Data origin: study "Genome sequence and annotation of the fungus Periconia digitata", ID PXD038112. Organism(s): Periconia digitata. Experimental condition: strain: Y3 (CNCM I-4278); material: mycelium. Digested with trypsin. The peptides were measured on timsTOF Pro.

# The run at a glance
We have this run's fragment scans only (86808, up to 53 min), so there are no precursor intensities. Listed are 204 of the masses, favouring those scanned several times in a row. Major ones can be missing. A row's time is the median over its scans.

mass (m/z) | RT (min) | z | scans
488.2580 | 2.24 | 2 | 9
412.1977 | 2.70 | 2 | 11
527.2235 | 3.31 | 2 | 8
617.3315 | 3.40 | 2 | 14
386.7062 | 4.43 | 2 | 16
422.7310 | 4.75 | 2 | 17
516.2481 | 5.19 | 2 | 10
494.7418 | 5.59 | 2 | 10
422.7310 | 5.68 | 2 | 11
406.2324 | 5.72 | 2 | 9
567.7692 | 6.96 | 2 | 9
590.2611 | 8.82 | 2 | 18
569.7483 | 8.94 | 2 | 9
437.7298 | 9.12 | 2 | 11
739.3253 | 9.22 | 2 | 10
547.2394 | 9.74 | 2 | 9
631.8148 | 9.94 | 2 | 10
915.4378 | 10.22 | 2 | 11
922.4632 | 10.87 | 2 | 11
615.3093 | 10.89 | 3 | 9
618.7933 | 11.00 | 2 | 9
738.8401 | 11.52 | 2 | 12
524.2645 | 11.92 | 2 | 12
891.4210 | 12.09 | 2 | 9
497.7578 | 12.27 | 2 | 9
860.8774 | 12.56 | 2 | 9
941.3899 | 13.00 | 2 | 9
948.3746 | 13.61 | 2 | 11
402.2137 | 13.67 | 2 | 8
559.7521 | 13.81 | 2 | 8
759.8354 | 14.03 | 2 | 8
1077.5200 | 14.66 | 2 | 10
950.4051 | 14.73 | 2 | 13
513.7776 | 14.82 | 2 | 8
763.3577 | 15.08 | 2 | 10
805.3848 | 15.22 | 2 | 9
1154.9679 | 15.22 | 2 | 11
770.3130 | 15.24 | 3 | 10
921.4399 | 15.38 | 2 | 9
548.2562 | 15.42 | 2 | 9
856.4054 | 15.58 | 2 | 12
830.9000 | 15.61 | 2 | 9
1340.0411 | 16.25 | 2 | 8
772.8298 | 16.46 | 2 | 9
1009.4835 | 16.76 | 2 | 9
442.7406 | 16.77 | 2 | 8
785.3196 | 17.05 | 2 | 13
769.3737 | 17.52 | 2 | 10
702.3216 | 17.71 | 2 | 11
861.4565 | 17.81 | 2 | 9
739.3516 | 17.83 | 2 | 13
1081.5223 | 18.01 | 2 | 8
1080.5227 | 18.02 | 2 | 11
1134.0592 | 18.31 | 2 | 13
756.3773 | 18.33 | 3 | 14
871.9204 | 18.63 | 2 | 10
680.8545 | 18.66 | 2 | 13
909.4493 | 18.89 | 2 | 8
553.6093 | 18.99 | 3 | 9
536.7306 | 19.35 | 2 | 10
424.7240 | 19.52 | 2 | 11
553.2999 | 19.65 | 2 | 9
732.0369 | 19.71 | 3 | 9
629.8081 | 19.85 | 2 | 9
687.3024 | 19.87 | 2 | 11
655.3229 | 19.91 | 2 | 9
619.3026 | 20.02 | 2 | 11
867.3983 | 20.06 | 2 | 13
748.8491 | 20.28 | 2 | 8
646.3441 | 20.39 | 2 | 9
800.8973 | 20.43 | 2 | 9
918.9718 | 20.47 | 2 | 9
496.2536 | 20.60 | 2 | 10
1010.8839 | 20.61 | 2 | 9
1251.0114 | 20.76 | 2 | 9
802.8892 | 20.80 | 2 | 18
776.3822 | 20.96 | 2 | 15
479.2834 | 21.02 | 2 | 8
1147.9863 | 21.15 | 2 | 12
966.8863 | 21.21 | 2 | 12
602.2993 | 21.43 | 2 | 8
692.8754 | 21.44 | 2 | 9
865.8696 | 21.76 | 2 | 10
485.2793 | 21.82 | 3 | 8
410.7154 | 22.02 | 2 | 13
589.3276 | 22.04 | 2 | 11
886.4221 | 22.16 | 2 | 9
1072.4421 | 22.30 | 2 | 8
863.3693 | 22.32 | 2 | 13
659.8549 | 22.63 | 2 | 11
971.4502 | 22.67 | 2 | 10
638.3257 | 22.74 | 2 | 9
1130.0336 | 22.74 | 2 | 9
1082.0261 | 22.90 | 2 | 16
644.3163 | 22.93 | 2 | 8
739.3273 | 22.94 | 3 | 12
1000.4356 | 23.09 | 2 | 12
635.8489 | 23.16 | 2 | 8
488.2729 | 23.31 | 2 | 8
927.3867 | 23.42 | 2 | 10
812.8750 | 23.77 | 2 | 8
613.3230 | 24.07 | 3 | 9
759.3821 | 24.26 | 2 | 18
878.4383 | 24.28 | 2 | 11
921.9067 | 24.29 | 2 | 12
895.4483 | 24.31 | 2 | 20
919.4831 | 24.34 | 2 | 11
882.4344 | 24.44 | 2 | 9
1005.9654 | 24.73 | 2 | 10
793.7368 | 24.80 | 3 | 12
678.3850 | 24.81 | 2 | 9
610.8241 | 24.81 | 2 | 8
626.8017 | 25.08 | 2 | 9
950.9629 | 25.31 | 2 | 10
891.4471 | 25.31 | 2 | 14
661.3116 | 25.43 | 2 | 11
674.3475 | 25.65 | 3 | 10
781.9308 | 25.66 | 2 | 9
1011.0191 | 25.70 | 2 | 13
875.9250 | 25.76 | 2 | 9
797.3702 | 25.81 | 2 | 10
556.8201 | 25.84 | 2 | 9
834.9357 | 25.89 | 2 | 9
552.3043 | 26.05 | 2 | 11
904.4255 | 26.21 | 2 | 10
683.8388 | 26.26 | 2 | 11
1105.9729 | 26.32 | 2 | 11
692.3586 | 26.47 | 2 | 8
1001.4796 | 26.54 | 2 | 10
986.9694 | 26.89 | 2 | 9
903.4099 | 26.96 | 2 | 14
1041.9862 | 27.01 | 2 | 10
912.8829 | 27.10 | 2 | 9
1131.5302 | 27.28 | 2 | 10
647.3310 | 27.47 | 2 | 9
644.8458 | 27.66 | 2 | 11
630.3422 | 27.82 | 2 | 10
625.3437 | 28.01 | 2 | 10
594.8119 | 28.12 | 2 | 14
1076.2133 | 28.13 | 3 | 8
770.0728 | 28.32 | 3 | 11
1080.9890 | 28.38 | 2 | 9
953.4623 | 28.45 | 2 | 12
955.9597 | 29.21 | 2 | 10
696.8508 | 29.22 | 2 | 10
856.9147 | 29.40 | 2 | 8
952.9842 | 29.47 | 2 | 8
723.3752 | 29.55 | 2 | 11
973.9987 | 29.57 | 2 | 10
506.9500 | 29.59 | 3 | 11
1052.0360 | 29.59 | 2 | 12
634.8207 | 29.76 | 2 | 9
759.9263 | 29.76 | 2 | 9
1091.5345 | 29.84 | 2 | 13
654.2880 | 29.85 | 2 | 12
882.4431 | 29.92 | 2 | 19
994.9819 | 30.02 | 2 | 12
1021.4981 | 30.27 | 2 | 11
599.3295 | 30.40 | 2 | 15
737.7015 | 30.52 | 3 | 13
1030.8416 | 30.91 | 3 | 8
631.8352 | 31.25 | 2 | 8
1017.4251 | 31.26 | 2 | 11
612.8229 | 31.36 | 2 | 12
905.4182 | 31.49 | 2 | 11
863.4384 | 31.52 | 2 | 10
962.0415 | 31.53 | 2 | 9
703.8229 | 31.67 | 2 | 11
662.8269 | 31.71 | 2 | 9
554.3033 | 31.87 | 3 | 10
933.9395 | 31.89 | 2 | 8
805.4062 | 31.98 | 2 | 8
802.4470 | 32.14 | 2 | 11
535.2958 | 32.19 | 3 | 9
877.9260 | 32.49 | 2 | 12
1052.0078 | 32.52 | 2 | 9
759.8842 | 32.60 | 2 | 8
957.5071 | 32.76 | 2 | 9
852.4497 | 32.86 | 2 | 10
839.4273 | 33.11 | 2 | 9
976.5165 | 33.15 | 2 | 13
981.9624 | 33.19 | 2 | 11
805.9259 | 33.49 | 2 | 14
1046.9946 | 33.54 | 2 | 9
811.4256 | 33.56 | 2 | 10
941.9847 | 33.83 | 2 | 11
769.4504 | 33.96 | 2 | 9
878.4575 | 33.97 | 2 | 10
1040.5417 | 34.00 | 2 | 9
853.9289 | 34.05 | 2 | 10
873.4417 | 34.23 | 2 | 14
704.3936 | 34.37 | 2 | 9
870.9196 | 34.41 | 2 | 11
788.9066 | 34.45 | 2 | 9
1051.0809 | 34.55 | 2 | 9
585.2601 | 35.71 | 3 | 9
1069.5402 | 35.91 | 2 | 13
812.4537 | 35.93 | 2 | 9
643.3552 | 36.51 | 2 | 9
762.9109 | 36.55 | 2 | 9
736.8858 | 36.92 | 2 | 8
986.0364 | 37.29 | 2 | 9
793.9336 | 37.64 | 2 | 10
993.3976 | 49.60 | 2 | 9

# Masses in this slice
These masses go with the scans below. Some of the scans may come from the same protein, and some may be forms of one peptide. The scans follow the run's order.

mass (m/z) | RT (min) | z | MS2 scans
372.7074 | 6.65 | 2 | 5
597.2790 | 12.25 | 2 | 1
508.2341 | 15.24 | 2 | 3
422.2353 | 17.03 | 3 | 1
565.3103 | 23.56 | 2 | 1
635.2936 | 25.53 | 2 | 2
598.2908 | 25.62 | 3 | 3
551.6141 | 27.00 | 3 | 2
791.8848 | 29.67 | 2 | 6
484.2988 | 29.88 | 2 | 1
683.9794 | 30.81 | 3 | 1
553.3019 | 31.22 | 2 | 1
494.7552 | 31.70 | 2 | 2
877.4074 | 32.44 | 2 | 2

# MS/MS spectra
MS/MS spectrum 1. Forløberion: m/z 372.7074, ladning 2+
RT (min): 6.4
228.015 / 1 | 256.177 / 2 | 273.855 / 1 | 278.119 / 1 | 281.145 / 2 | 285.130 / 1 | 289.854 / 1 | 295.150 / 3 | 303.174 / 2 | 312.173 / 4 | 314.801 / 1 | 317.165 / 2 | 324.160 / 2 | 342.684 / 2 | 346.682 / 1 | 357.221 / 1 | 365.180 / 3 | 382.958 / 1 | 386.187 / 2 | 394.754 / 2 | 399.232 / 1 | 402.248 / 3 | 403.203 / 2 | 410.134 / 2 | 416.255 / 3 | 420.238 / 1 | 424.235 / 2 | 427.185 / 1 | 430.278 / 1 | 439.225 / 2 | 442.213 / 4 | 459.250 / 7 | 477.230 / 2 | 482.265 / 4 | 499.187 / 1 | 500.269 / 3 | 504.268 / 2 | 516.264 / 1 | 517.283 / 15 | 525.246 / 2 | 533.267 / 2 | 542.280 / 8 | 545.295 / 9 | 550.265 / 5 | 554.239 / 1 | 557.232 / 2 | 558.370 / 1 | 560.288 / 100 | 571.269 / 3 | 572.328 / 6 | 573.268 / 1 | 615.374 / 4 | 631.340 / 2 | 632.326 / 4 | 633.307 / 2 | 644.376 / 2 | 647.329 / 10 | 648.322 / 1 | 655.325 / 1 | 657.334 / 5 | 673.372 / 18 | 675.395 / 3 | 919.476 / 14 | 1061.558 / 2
First choice: no peptide assigned

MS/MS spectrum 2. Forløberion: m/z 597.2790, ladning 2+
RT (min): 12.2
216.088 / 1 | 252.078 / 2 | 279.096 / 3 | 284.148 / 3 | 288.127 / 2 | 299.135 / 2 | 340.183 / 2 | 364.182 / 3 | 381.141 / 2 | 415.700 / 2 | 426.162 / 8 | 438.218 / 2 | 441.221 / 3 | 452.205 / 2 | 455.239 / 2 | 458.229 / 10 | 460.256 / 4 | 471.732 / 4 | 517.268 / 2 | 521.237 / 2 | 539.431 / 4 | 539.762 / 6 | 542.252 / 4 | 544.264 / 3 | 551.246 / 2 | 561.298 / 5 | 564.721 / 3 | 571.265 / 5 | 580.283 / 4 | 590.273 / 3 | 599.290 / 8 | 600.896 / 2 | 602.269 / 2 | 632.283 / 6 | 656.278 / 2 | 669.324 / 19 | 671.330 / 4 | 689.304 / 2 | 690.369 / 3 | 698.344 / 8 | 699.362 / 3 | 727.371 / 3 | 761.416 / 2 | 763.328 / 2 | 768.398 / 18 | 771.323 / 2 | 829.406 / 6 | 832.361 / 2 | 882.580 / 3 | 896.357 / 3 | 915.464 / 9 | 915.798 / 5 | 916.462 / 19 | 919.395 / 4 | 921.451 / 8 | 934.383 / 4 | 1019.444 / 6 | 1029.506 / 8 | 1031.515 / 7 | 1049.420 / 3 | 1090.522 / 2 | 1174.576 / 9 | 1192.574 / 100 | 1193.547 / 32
First choice: DYFVAHEGQK
Confidence: moderate, 80%
Protein: Uncharacterized protein (PDIGIT_LOCUS4791, A0A9W4XHE7), if the peptide is right
Identified fragments: 669.324 y6+ | 768.398 y7+ | 915.464 y8+ | 458.229 y8++ | 539.762 y9++ | 279.096 b2+ | 426.162 b3+ | 919.395 b8+ | 580.283 y5-H2O+ | 1193.547 precursor+

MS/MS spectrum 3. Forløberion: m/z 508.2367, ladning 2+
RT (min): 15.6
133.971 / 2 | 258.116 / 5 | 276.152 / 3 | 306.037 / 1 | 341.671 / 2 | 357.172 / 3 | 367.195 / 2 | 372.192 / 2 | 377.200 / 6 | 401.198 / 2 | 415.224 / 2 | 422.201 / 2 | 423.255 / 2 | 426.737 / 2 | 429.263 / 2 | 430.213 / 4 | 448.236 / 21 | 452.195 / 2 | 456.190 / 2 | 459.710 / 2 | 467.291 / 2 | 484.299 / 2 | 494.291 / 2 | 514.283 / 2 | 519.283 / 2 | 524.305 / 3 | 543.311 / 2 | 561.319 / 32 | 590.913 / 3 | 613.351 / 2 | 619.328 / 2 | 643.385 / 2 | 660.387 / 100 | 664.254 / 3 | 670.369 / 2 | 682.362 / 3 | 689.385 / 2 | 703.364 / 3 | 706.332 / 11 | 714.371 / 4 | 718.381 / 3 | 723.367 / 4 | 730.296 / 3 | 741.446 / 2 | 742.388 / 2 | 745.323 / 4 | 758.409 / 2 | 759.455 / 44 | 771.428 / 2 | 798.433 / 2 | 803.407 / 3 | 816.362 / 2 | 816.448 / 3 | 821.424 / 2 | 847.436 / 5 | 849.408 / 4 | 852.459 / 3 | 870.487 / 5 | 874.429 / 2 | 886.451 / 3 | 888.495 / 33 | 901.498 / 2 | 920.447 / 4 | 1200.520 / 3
First choice: no peptide assigned

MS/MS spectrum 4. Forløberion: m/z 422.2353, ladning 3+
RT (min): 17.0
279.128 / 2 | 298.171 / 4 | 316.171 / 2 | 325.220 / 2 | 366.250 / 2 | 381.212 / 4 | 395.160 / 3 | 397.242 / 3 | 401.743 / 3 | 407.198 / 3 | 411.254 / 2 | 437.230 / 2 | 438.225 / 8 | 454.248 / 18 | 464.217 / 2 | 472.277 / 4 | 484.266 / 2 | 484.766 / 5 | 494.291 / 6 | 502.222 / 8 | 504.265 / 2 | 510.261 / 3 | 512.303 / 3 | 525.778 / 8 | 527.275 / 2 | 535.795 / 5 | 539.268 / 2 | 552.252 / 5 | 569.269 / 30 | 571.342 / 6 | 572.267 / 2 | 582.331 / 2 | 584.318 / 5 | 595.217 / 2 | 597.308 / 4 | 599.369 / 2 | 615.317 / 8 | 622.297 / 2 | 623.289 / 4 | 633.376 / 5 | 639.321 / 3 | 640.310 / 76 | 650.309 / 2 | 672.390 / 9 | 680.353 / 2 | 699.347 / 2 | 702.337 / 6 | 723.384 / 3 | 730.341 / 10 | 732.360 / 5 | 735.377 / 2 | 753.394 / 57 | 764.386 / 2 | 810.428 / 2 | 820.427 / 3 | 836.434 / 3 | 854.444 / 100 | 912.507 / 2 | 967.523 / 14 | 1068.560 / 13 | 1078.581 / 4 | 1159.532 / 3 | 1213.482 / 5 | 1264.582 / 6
First choice: PVTLTIADHAAR
Confidence: very strong, 99%
Protein: Uncharacterized protein (PDIGIT_LOCUS4791, A0A9W4XHE7)
Identified fragments: 454.248 y4+ | 569.269 y5+ | 640.310 y6+ | 753.394 y7+ | 854.444 y8+ | 967.523 y9+ | 484.266 y9++ | 1068.560 y10+ | 584.318 y11++ | 298.171 b3+ | 411.254 b4+ | 512.303 b5+ | 437.230 y4-NH3+ | 552.252 y5-NH3+ | 622.297 y6-H2O+ | 623.289 y6-NH3+ | 735.377 y7-H2O+ | 836.434 y8-H2O+ | 525.778 y10-H2O++ | 494.291 b5-H2O+

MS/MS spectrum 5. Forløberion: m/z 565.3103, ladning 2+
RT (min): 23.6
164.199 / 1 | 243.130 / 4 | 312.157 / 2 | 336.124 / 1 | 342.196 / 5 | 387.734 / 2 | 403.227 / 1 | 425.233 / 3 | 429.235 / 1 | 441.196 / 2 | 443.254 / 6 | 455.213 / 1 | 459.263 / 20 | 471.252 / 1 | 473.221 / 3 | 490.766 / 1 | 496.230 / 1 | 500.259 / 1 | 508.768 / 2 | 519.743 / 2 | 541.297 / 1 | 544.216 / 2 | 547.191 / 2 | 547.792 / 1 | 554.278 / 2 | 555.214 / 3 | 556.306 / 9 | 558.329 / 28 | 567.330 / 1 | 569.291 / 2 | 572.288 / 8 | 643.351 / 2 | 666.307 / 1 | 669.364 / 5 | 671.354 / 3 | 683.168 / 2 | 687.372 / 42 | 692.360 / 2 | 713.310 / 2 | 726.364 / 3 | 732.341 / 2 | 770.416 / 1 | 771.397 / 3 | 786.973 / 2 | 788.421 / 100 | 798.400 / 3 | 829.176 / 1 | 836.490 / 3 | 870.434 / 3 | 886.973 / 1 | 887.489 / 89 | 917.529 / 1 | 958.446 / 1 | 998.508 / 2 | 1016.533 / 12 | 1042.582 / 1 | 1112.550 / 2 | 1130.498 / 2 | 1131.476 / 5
First choice: LEVTEVGNIR
Confidence: very strong, 99%
Protein: Uncharacterized protein (PDIGIT_LOCUS4791, A0A9W4XHE7)
Identified fragments: 459.263 y4+ | 558.329 y5+ | 687.372 y6+ | 788.421 y7+ | 887.489 y8+ | 1016.533 y9+ | 508.768 y9++ | 243.130 b2+ | 342.196 b3+ | 443.254 b4+ | 572.288 b5+ | 671.354 b6+ | 541.297 y5-NH3+ | 669.364 y6-H2O+ | 770.416 y7-H2O+ | 771.397 y7-NH3+ | 998.508 y9-H2O+ | 500.259 y9-NH3++ | 425.233 b4-H2O+ | 554.278 b5-H2O+ | 556.306 precursor-H2O++

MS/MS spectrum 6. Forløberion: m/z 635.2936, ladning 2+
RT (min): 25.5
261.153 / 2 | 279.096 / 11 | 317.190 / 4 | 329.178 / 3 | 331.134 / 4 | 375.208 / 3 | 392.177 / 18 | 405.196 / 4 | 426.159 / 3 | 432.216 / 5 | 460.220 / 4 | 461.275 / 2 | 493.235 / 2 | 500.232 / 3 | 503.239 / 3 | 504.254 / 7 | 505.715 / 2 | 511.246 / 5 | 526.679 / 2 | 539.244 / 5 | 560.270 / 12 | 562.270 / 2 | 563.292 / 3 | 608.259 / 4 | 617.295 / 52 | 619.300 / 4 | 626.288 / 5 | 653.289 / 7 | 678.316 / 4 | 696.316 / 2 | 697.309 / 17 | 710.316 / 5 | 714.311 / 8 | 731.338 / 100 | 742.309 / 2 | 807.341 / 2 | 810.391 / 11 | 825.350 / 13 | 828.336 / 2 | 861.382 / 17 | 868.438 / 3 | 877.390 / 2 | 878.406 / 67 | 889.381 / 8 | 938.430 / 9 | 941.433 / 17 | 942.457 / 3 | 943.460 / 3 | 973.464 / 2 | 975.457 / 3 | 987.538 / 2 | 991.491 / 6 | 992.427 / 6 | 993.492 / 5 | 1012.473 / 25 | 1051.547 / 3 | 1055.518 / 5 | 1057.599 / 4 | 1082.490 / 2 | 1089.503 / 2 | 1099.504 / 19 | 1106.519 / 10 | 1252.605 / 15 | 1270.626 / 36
First choice: YDLFNGGADAAR
Confidence: very strong, 99%
Protein: GPI-anchor transamidase (PDIGIT_LOCUS3660, A0A9W4U9G4)
Identified fragments: 317.190 y3+ | 432.216 y4+ | 560.270 y6+ | 617.295 y7+ | 731.338 y8+ | 878.406 y9+ | 991.491 y10+ | 1106.519 y11+ | 279.096 b2+ | 392.177 b3+ | 539.244 b4+ | 653.289 b5+ | 710.316 b6+ | 714.311 y8-NH3+ | 861.382 y9-NH3+ | 973.464 y10-H2O+ | 1089.503 y11-NH3+ | 626.288 precursor-H2O++

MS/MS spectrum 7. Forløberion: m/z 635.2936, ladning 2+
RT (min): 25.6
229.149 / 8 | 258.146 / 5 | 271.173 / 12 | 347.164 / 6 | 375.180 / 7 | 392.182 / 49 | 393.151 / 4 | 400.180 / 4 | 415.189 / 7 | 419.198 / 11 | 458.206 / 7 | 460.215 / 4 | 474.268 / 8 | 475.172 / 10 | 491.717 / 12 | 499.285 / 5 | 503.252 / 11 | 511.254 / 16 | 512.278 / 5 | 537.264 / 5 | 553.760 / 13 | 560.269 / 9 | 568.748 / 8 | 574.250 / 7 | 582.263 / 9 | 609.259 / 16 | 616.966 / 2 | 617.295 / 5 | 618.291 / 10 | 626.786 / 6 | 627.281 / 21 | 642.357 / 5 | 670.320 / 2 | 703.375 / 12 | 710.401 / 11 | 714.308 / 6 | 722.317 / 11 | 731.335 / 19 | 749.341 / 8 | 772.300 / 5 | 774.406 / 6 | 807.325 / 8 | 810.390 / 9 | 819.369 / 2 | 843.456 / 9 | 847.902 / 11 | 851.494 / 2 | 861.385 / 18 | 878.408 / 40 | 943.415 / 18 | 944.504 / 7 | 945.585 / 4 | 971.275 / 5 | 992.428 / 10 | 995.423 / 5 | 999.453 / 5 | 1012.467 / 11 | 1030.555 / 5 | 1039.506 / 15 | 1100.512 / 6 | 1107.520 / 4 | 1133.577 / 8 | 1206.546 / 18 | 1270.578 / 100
The same precursor as scan 6 and at about the same time. The peaks in common include scan 6's b3+, y6+, y7+, y8+ and y9+.
First choice: YDLFNGGADAAR
Confidence: very strong, 99%
Protein: GPI-anchor transamidase (PDIGIT_LOCUS3660, A0A9W4U9G4)
Identified fragments: 503.252 y5+ | 560.269 y6+ | 617.295 y7+ | 731.335 y8+ | 878.408 y9+ | 553.760 y11++ | 392.182 b3+ | 415.189 y4-NH3+ | 714.308 y8-NH3+ | 861.385 y9-NH3+ | 626.786 precursor-NH3++

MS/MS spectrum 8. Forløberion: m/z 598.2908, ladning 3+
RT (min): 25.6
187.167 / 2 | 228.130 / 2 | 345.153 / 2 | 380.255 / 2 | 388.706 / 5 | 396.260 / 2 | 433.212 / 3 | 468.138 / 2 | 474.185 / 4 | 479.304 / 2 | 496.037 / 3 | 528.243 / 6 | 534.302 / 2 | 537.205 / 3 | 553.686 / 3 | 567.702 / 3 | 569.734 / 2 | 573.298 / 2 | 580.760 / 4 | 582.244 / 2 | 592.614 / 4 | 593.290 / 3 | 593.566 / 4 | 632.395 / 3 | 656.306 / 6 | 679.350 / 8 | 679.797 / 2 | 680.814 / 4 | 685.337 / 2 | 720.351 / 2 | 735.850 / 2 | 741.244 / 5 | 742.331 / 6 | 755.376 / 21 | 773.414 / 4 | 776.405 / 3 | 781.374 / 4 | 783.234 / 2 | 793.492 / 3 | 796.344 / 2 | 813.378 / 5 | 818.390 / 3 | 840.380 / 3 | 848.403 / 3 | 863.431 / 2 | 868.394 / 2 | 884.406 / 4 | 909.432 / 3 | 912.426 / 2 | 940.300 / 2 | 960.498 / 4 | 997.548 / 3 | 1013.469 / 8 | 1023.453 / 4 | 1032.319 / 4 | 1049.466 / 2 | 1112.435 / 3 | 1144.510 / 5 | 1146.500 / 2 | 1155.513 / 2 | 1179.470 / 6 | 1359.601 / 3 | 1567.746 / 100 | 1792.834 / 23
First choice: PQPLNVMEEVQHSER
Confidence: very strong, 99%
Protein: GPI-anchor transamidase (PDIGIT_LOCUS3660, A0A9W4U9G4)
Identified fragments: 528.243 y4+ | 656.306 y5+ | 755.376 y6+ | 884.406 y7+ | 1013.469 y8+ | 1144.510 y9+ | 735.850 y12++ | 1567.746 y13+ | 848.403 y14++ | 909.432 b8+ | 592.614 precursor-NH3+++

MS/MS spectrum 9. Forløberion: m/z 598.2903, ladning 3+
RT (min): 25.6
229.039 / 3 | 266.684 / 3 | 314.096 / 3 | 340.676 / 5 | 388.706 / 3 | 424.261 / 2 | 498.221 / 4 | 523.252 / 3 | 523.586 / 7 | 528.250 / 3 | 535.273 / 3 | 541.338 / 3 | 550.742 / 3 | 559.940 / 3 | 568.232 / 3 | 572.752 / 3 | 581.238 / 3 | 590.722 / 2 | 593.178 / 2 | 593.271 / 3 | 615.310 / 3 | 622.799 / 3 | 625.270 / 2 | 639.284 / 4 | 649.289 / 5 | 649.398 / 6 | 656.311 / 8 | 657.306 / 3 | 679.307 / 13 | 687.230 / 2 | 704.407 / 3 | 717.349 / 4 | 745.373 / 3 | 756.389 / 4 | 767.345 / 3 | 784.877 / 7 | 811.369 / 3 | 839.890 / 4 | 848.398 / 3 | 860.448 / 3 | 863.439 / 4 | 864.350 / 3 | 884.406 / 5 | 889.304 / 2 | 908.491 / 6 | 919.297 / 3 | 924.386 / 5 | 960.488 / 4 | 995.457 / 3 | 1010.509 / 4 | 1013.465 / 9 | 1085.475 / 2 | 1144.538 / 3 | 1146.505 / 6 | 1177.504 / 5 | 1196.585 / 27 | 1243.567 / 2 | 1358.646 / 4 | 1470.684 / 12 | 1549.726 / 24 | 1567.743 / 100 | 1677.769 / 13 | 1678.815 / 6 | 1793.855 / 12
Same precursor as scan 8 and at about the same time. Shared peaks include that scan's y4+, y5+, y7+, y8+, y13+ and y14++.
First choice: PQPLNVMEEVQHSER
Confidence: very strong, 99%
Protein: GPI-anchor transamidase (PDIGIT_LOCUS3660, A0A9W4U9G4)
Identified fragments: 528.250 y4+ | 656.311 y5+ | 884.406 y7+ | 1013.465 y8+ | 572.752 y9++ | 1243.567 y10+ | 679.307 y11++ | 1470.684 y12+ | 1567.743 y13+ | 523.252 y13+++ | 848.398 y14++ | 745.373 b13++ | 639.284 y5-NH3+ | 995.457 y8-H2O+ | 498.221 y8-H2O++ | 1549.726 y13-H2O+ | 1677.769 y14-H2O+ | 1678.815 y14-NH3+ | 839.890 y14-NH3++

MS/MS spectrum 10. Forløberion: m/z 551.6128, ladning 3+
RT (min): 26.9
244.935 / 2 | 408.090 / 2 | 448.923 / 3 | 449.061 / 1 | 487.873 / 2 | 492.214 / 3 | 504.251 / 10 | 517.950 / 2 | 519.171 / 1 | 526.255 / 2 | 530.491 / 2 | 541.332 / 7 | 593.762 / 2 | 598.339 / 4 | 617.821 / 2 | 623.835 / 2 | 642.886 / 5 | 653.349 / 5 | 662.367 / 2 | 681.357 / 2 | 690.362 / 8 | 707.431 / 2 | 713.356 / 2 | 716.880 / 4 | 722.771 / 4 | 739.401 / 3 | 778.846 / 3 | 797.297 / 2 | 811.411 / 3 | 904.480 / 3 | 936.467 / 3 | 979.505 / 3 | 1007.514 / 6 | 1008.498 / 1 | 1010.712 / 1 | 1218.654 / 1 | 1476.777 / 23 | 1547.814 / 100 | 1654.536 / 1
First choice: no confident match

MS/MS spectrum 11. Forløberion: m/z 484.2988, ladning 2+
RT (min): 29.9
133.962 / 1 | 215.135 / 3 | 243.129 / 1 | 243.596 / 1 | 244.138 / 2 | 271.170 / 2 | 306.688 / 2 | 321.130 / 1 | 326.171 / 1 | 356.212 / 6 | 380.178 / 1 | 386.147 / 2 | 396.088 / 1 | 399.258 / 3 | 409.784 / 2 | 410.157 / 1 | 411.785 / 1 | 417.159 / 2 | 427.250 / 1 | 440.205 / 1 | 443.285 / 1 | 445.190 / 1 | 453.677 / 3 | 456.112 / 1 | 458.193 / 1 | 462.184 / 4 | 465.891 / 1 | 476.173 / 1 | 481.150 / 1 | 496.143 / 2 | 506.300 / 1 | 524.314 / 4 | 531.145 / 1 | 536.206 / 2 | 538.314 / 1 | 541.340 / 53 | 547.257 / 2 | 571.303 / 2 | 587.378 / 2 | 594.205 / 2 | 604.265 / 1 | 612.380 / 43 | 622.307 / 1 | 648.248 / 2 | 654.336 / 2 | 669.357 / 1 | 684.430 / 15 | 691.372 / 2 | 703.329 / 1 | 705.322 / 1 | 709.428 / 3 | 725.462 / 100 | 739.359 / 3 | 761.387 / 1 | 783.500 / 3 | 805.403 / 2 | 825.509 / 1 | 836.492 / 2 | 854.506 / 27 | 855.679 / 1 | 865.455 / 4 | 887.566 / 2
First choice: LELAPLGVR
Confidence: very strong, 99%
Protein: NAD(P)-binding protein (PDIGIT_LOCUS6638, A0A9W4XQD4)
Identified fragments: 541.340 y5+ | 271.170 y5++ | 612.380 y6+ | 306.688 y6++ | 725.462 y7+ | 854.506 y8+ | 243.129 b2+ | 356.212 b3+ | 427.250 b4+ | 524.314 b5+ | 836.492 y8-H2O+ | 506.300 b5-H2O+ | 215.135 a2+ | 399.258 a4+

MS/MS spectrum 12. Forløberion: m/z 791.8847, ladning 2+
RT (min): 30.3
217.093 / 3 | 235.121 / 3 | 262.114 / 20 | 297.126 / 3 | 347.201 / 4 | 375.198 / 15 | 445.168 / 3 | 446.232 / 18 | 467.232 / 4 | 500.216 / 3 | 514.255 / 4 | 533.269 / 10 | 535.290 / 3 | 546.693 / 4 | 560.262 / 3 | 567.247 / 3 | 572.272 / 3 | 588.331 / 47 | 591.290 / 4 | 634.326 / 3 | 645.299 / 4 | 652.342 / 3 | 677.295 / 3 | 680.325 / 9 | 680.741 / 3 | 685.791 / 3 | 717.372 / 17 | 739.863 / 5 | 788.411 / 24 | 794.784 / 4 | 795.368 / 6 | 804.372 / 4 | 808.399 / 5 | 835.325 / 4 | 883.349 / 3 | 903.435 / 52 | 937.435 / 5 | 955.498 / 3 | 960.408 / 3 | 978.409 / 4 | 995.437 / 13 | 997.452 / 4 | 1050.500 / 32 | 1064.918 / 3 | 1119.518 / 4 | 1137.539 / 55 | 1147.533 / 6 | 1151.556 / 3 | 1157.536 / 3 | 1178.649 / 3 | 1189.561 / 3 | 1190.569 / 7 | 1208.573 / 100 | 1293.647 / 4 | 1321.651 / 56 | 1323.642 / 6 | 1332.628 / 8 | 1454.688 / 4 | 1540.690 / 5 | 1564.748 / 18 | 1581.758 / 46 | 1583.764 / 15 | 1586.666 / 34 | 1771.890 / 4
First choice: NFIASFDAEPSSAVK
Confidence: very strong, 99%
Protein: Uncharacterized protein (PDIGIT_LOCUS4791, A0A9W4XHE7)
Identified fragments: 588.331 y6+ | 717.372 y7+ | 788.411 y8+ | 903.435 y9+ | 1050.500 y10+ | 1137.539 y11+ | 1208.573 y12+ | 1321.651 y13+ | 262.114 b2+ | 375.198 b3+ | 446.232 b4+ | 533.269 b5+ | 680.325 b6+ | 795.368 b7+ | 995.437 b9+ | 1119.518 y11-H2O+ | 560.262 y11-H2O++ | 1190.569 y12-H2O+ | 978.409 b9-NH3+ | 347.201 a3+ | 652.342 a6+

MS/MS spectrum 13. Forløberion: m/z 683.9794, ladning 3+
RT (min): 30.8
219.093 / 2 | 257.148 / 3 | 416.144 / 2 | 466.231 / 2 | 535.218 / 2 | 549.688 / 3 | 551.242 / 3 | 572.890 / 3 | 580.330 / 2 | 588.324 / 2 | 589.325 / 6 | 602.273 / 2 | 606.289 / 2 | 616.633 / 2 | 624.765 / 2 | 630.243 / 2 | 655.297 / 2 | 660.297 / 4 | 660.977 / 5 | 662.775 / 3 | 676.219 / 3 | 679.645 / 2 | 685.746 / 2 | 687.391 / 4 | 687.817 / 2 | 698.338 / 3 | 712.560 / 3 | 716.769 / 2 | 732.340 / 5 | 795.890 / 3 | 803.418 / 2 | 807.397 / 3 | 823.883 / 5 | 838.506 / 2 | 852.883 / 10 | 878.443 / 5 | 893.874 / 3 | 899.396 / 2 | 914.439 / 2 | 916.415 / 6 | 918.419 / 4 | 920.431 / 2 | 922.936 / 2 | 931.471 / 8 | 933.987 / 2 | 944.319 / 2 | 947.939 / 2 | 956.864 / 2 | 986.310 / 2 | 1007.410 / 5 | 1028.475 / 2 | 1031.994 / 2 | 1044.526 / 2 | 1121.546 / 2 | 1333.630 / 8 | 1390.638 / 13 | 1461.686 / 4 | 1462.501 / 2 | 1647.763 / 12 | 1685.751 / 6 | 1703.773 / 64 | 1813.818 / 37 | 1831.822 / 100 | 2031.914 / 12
First choice: AFQGGQAGC[+57.0215]ELEDVLYHR
Confidence: very strong, 99%
Protein: Uncharacterized protein (PDIGIT_LOCUS4791, A0A9W4XHE7)
Identified fragments: 588.324 y4+ | 687.391 y5+ | 931.471 y7+ | 466.231 y7++ | 1333.630 y10+ | 1390.638 y11+ | 1461.686 y12+ | 823.883 y14++ | 1703.773 y15+ | 1831.822 y16+ | 916.415 y16++ | 660.297 b7+ | 914.439 y7-NH3+ | 1685.751 y15-H2O+ | 1813.818 y16-H2O+

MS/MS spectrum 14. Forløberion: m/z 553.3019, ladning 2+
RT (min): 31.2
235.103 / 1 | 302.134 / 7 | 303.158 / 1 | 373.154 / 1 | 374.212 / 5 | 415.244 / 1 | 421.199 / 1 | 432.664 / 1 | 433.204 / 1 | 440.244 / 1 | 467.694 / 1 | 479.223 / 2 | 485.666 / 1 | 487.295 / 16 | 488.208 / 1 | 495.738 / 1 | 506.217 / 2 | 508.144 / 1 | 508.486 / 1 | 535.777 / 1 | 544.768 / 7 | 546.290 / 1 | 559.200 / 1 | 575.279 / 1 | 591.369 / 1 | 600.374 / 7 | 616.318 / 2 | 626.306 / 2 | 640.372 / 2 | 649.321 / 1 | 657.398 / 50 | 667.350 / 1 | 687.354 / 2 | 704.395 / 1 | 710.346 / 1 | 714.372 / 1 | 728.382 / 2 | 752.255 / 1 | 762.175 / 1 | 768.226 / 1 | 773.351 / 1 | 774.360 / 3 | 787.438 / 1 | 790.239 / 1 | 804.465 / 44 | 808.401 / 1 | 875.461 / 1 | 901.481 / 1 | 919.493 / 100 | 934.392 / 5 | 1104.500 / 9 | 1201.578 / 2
First choice: SVDFGLLAQR
Confidence: very strong, 99%
Protein: Uncharacterized protein (PDIGIT_LOCUS4791, A0A9W4XHE7)
Identified fragments: 374.212 y3+ | 487.295 y4+ | 600.374 y5+ | 657.398 y6+ | 804.465 y7+ | 919.493 y8+ | 302.134 b3+ | 506.217 b5+ | 640.372 y6-NH3+ | 787.438 y7-NH3+ | 901.481 y8-H2O+ | 488.208 b5-H2O+ | 714.372 b7-H2O+ | 433.204 internal DFGL

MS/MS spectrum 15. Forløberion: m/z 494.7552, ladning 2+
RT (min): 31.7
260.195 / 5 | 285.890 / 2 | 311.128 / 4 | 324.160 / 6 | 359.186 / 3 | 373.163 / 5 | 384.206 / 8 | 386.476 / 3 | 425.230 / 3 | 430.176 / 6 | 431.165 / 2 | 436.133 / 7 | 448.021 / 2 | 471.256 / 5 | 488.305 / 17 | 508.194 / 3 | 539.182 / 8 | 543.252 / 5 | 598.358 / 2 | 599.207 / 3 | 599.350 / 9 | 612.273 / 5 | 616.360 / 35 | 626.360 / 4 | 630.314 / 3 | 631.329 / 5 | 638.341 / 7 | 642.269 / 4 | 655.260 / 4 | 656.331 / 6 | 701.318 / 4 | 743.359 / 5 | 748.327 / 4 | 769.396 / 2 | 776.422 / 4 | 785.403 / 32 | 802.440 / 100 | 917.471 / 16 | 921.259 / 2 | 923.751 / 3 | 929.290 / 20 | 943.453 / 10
First choice: ADWQDILK
Confidence: very strong, 99%
Protein: Uncharacterized protein (PDIGIT_LOCUS4791, A0A9W4XHE7)
Identified fragments: 260.195 y2+ | 488.305 y4+ | 616.360 y5+ | 802.440 y6+ | 917.471 y7+ | 599.207 b5-NH3+ | 543.252 internal WQDI

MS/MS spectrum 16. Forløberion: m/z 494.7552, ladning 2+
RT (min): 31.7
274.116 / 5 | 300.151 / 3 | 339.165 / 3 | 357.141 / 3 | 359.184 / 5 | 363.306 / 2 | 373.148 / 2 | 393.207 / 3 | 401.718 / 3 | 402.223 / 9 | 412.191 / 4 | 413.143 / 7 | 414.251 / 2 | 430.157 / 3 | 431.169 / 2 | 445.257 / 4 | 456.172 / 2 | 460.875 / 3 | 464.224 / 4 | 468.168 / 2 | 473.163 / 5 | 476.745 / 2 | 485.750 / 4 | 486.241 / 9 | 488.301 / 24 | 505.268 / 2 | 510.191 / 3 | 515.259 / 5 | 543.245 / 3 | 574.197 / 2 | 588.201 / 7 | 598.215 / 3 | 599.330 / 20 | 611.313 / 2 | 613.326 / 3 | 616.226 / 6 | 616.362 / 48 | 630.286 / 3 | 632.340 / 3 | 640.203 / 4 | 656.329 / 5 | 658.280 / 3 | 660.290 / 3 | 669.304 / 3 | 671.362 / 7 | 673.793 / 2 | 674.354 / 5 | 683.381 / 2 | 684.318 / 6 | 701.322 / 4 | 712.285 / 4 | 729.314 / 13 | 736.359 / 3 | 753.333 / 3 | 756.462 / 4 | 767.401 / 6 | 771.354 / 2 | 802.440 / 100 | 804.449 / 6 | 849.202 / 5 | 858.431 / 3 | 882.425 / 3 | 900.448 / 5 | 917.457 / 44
The same precursor as scan 15 and at about the same time. Shared peaks include that scan's y4+, y5+, y6+ and y7+.
First choice: ADWQDILK
Confidence: very strong, 99%
Protein: Uncharacterized protein (PDIGIT_LOCUS4791, A0A9W4XHE7)
Identified fragments: 488.301 y4+ | 616.362 y5+ | 802.440 y6+ | 917.457 y7+ | 373.148 b3+ | 616.226 b5+ | 729.314 b6+ | 599.330 y5-NH3+ | 393.207 y6-NH3++ | 598.215 b5-H2O+ | 712.285 b6-NH3+ | 701.322 a6+ | 485.750 precursor-H2O++ | 486.241 precursor-NH3++

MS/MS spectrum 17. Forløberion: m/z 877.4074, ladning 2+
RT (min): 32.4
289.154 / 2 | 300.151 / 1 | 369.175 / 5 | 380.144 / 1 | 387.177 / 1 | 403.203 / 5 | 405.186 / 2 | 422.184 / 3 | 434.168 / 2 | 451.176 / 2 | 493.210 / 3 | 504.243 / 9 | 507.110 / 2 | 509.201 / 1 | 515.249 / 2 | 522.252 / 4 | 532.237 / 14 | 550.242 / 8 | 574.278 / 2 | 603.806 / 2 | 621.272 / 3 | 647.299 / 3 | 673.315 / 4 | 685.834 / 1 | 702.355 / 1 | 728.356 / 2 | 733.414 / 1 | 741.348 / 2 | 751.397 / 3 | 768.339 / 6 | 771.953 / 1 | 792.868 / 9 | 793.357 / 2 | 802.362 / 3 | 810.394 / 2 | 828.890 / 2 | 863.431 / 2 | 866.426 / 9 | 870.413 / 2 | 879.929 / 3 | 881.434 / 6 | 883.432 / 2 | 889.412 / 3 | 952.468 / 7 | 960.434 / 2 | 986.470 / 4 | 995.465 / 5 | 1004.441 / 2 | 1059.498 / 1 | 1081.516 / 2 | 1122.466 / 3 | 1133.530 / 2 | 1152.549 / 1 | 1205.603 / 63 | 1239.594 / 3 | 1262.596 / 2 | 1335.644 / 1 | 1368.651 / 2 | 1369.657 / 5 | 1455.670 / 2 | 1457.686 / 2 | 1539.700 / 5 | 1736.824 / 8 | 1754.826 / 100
First choice: ASGGLESAEALFQASC[+57.0215]R
Confidence: strong, 90%
Protein: Uncharacterized protein (PDIGIT_LOCUS4791, A0A9W4XHE7)
Identified fragments: 422.184 y3+ | 493.210 y4+ | 621.272 y5+ | 768.339 y6+ | 881.434 y7+ | 952.468 y8+ | 1081.516 y9+ | 1152.549 y10+ | 1239.594 y11+ | 741.348 y13++ | 515.249 b6+ | 673.315 b8+ | 802.362 b9+ | 986.470 b11+ | 1133.530 b12+ | 863.431 y7-H2O+

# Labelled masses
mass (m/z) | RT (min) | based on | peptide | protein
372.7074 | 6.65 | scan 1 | unassigned | -
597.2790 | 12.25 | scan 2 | DYFVAHEGQK (uncertain) | Uncharacterized protein (A0A9W4XHE7), if the peptide is right
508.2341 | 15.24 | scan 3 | unassigned | -
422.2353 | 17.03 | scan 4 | PVTLTIADHAAR | Uncharacterized protein (A0A9W4XHE7)
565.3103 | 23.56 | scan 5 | LEVTEVGNIR | Uncharacterized protein (A0A9W4XHE7)
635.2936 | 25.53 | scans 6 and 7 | YDLFNGGADAAR | GPI-anchor transamidase (A0A9W4U9G4)
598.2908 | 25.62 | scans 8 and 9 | PQPLNVMEEVQHSER | GPI-anchor transamidase (A0A9W4U9G4)
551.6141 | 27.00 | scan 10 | unassigned | -
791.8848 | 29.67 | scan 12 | NFIASFDAEPSSAVK | Uncharacterized protein (A0A9W4XHE7)
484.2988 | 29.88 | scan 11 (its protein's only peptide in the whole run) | LELAPLGVR | NAD(P)-binding protein (A0A9W4XQD4) (rests on one peptide)
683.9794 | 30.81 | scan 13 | AFQGGQAGC[+57.0215]ELEDVLYHR | Uncharacterized protein (A0A9W4XHE7)
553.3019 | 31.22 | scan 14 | SVDFGLLAQR | Uncharacterized protein (A0A9W4XHE7)
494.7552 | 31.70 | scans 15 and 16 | ADWQDILK | Uncharacterized protein (A0A9W4XHE7)
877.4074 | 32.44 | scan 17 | ASGGLESAEALFQASC[+57.0215]R | Uncharacterized protein (A0A9W4XHE7)

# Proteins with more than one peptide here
- Scans 4, 5, 12, 13, 14, 15, 16 and 17: 7 peptides of Uncharacterized protein (PDIGIT_LOCUS4791, A0A9W4XHE7). These scans cover residues 2-13, 17-33, 117-136, 201-208, 233-247 and 299-316 of its 424 residues. Scan 2 may belong here too.
- Scans 6, 7, 8 and 9: 2 peptides of GPI-anchor transamidase (PDIGIT_LOCUS3660, A0A9W4U9G4). These scans cover residues 330-341 and 394-408 of its 452 residues.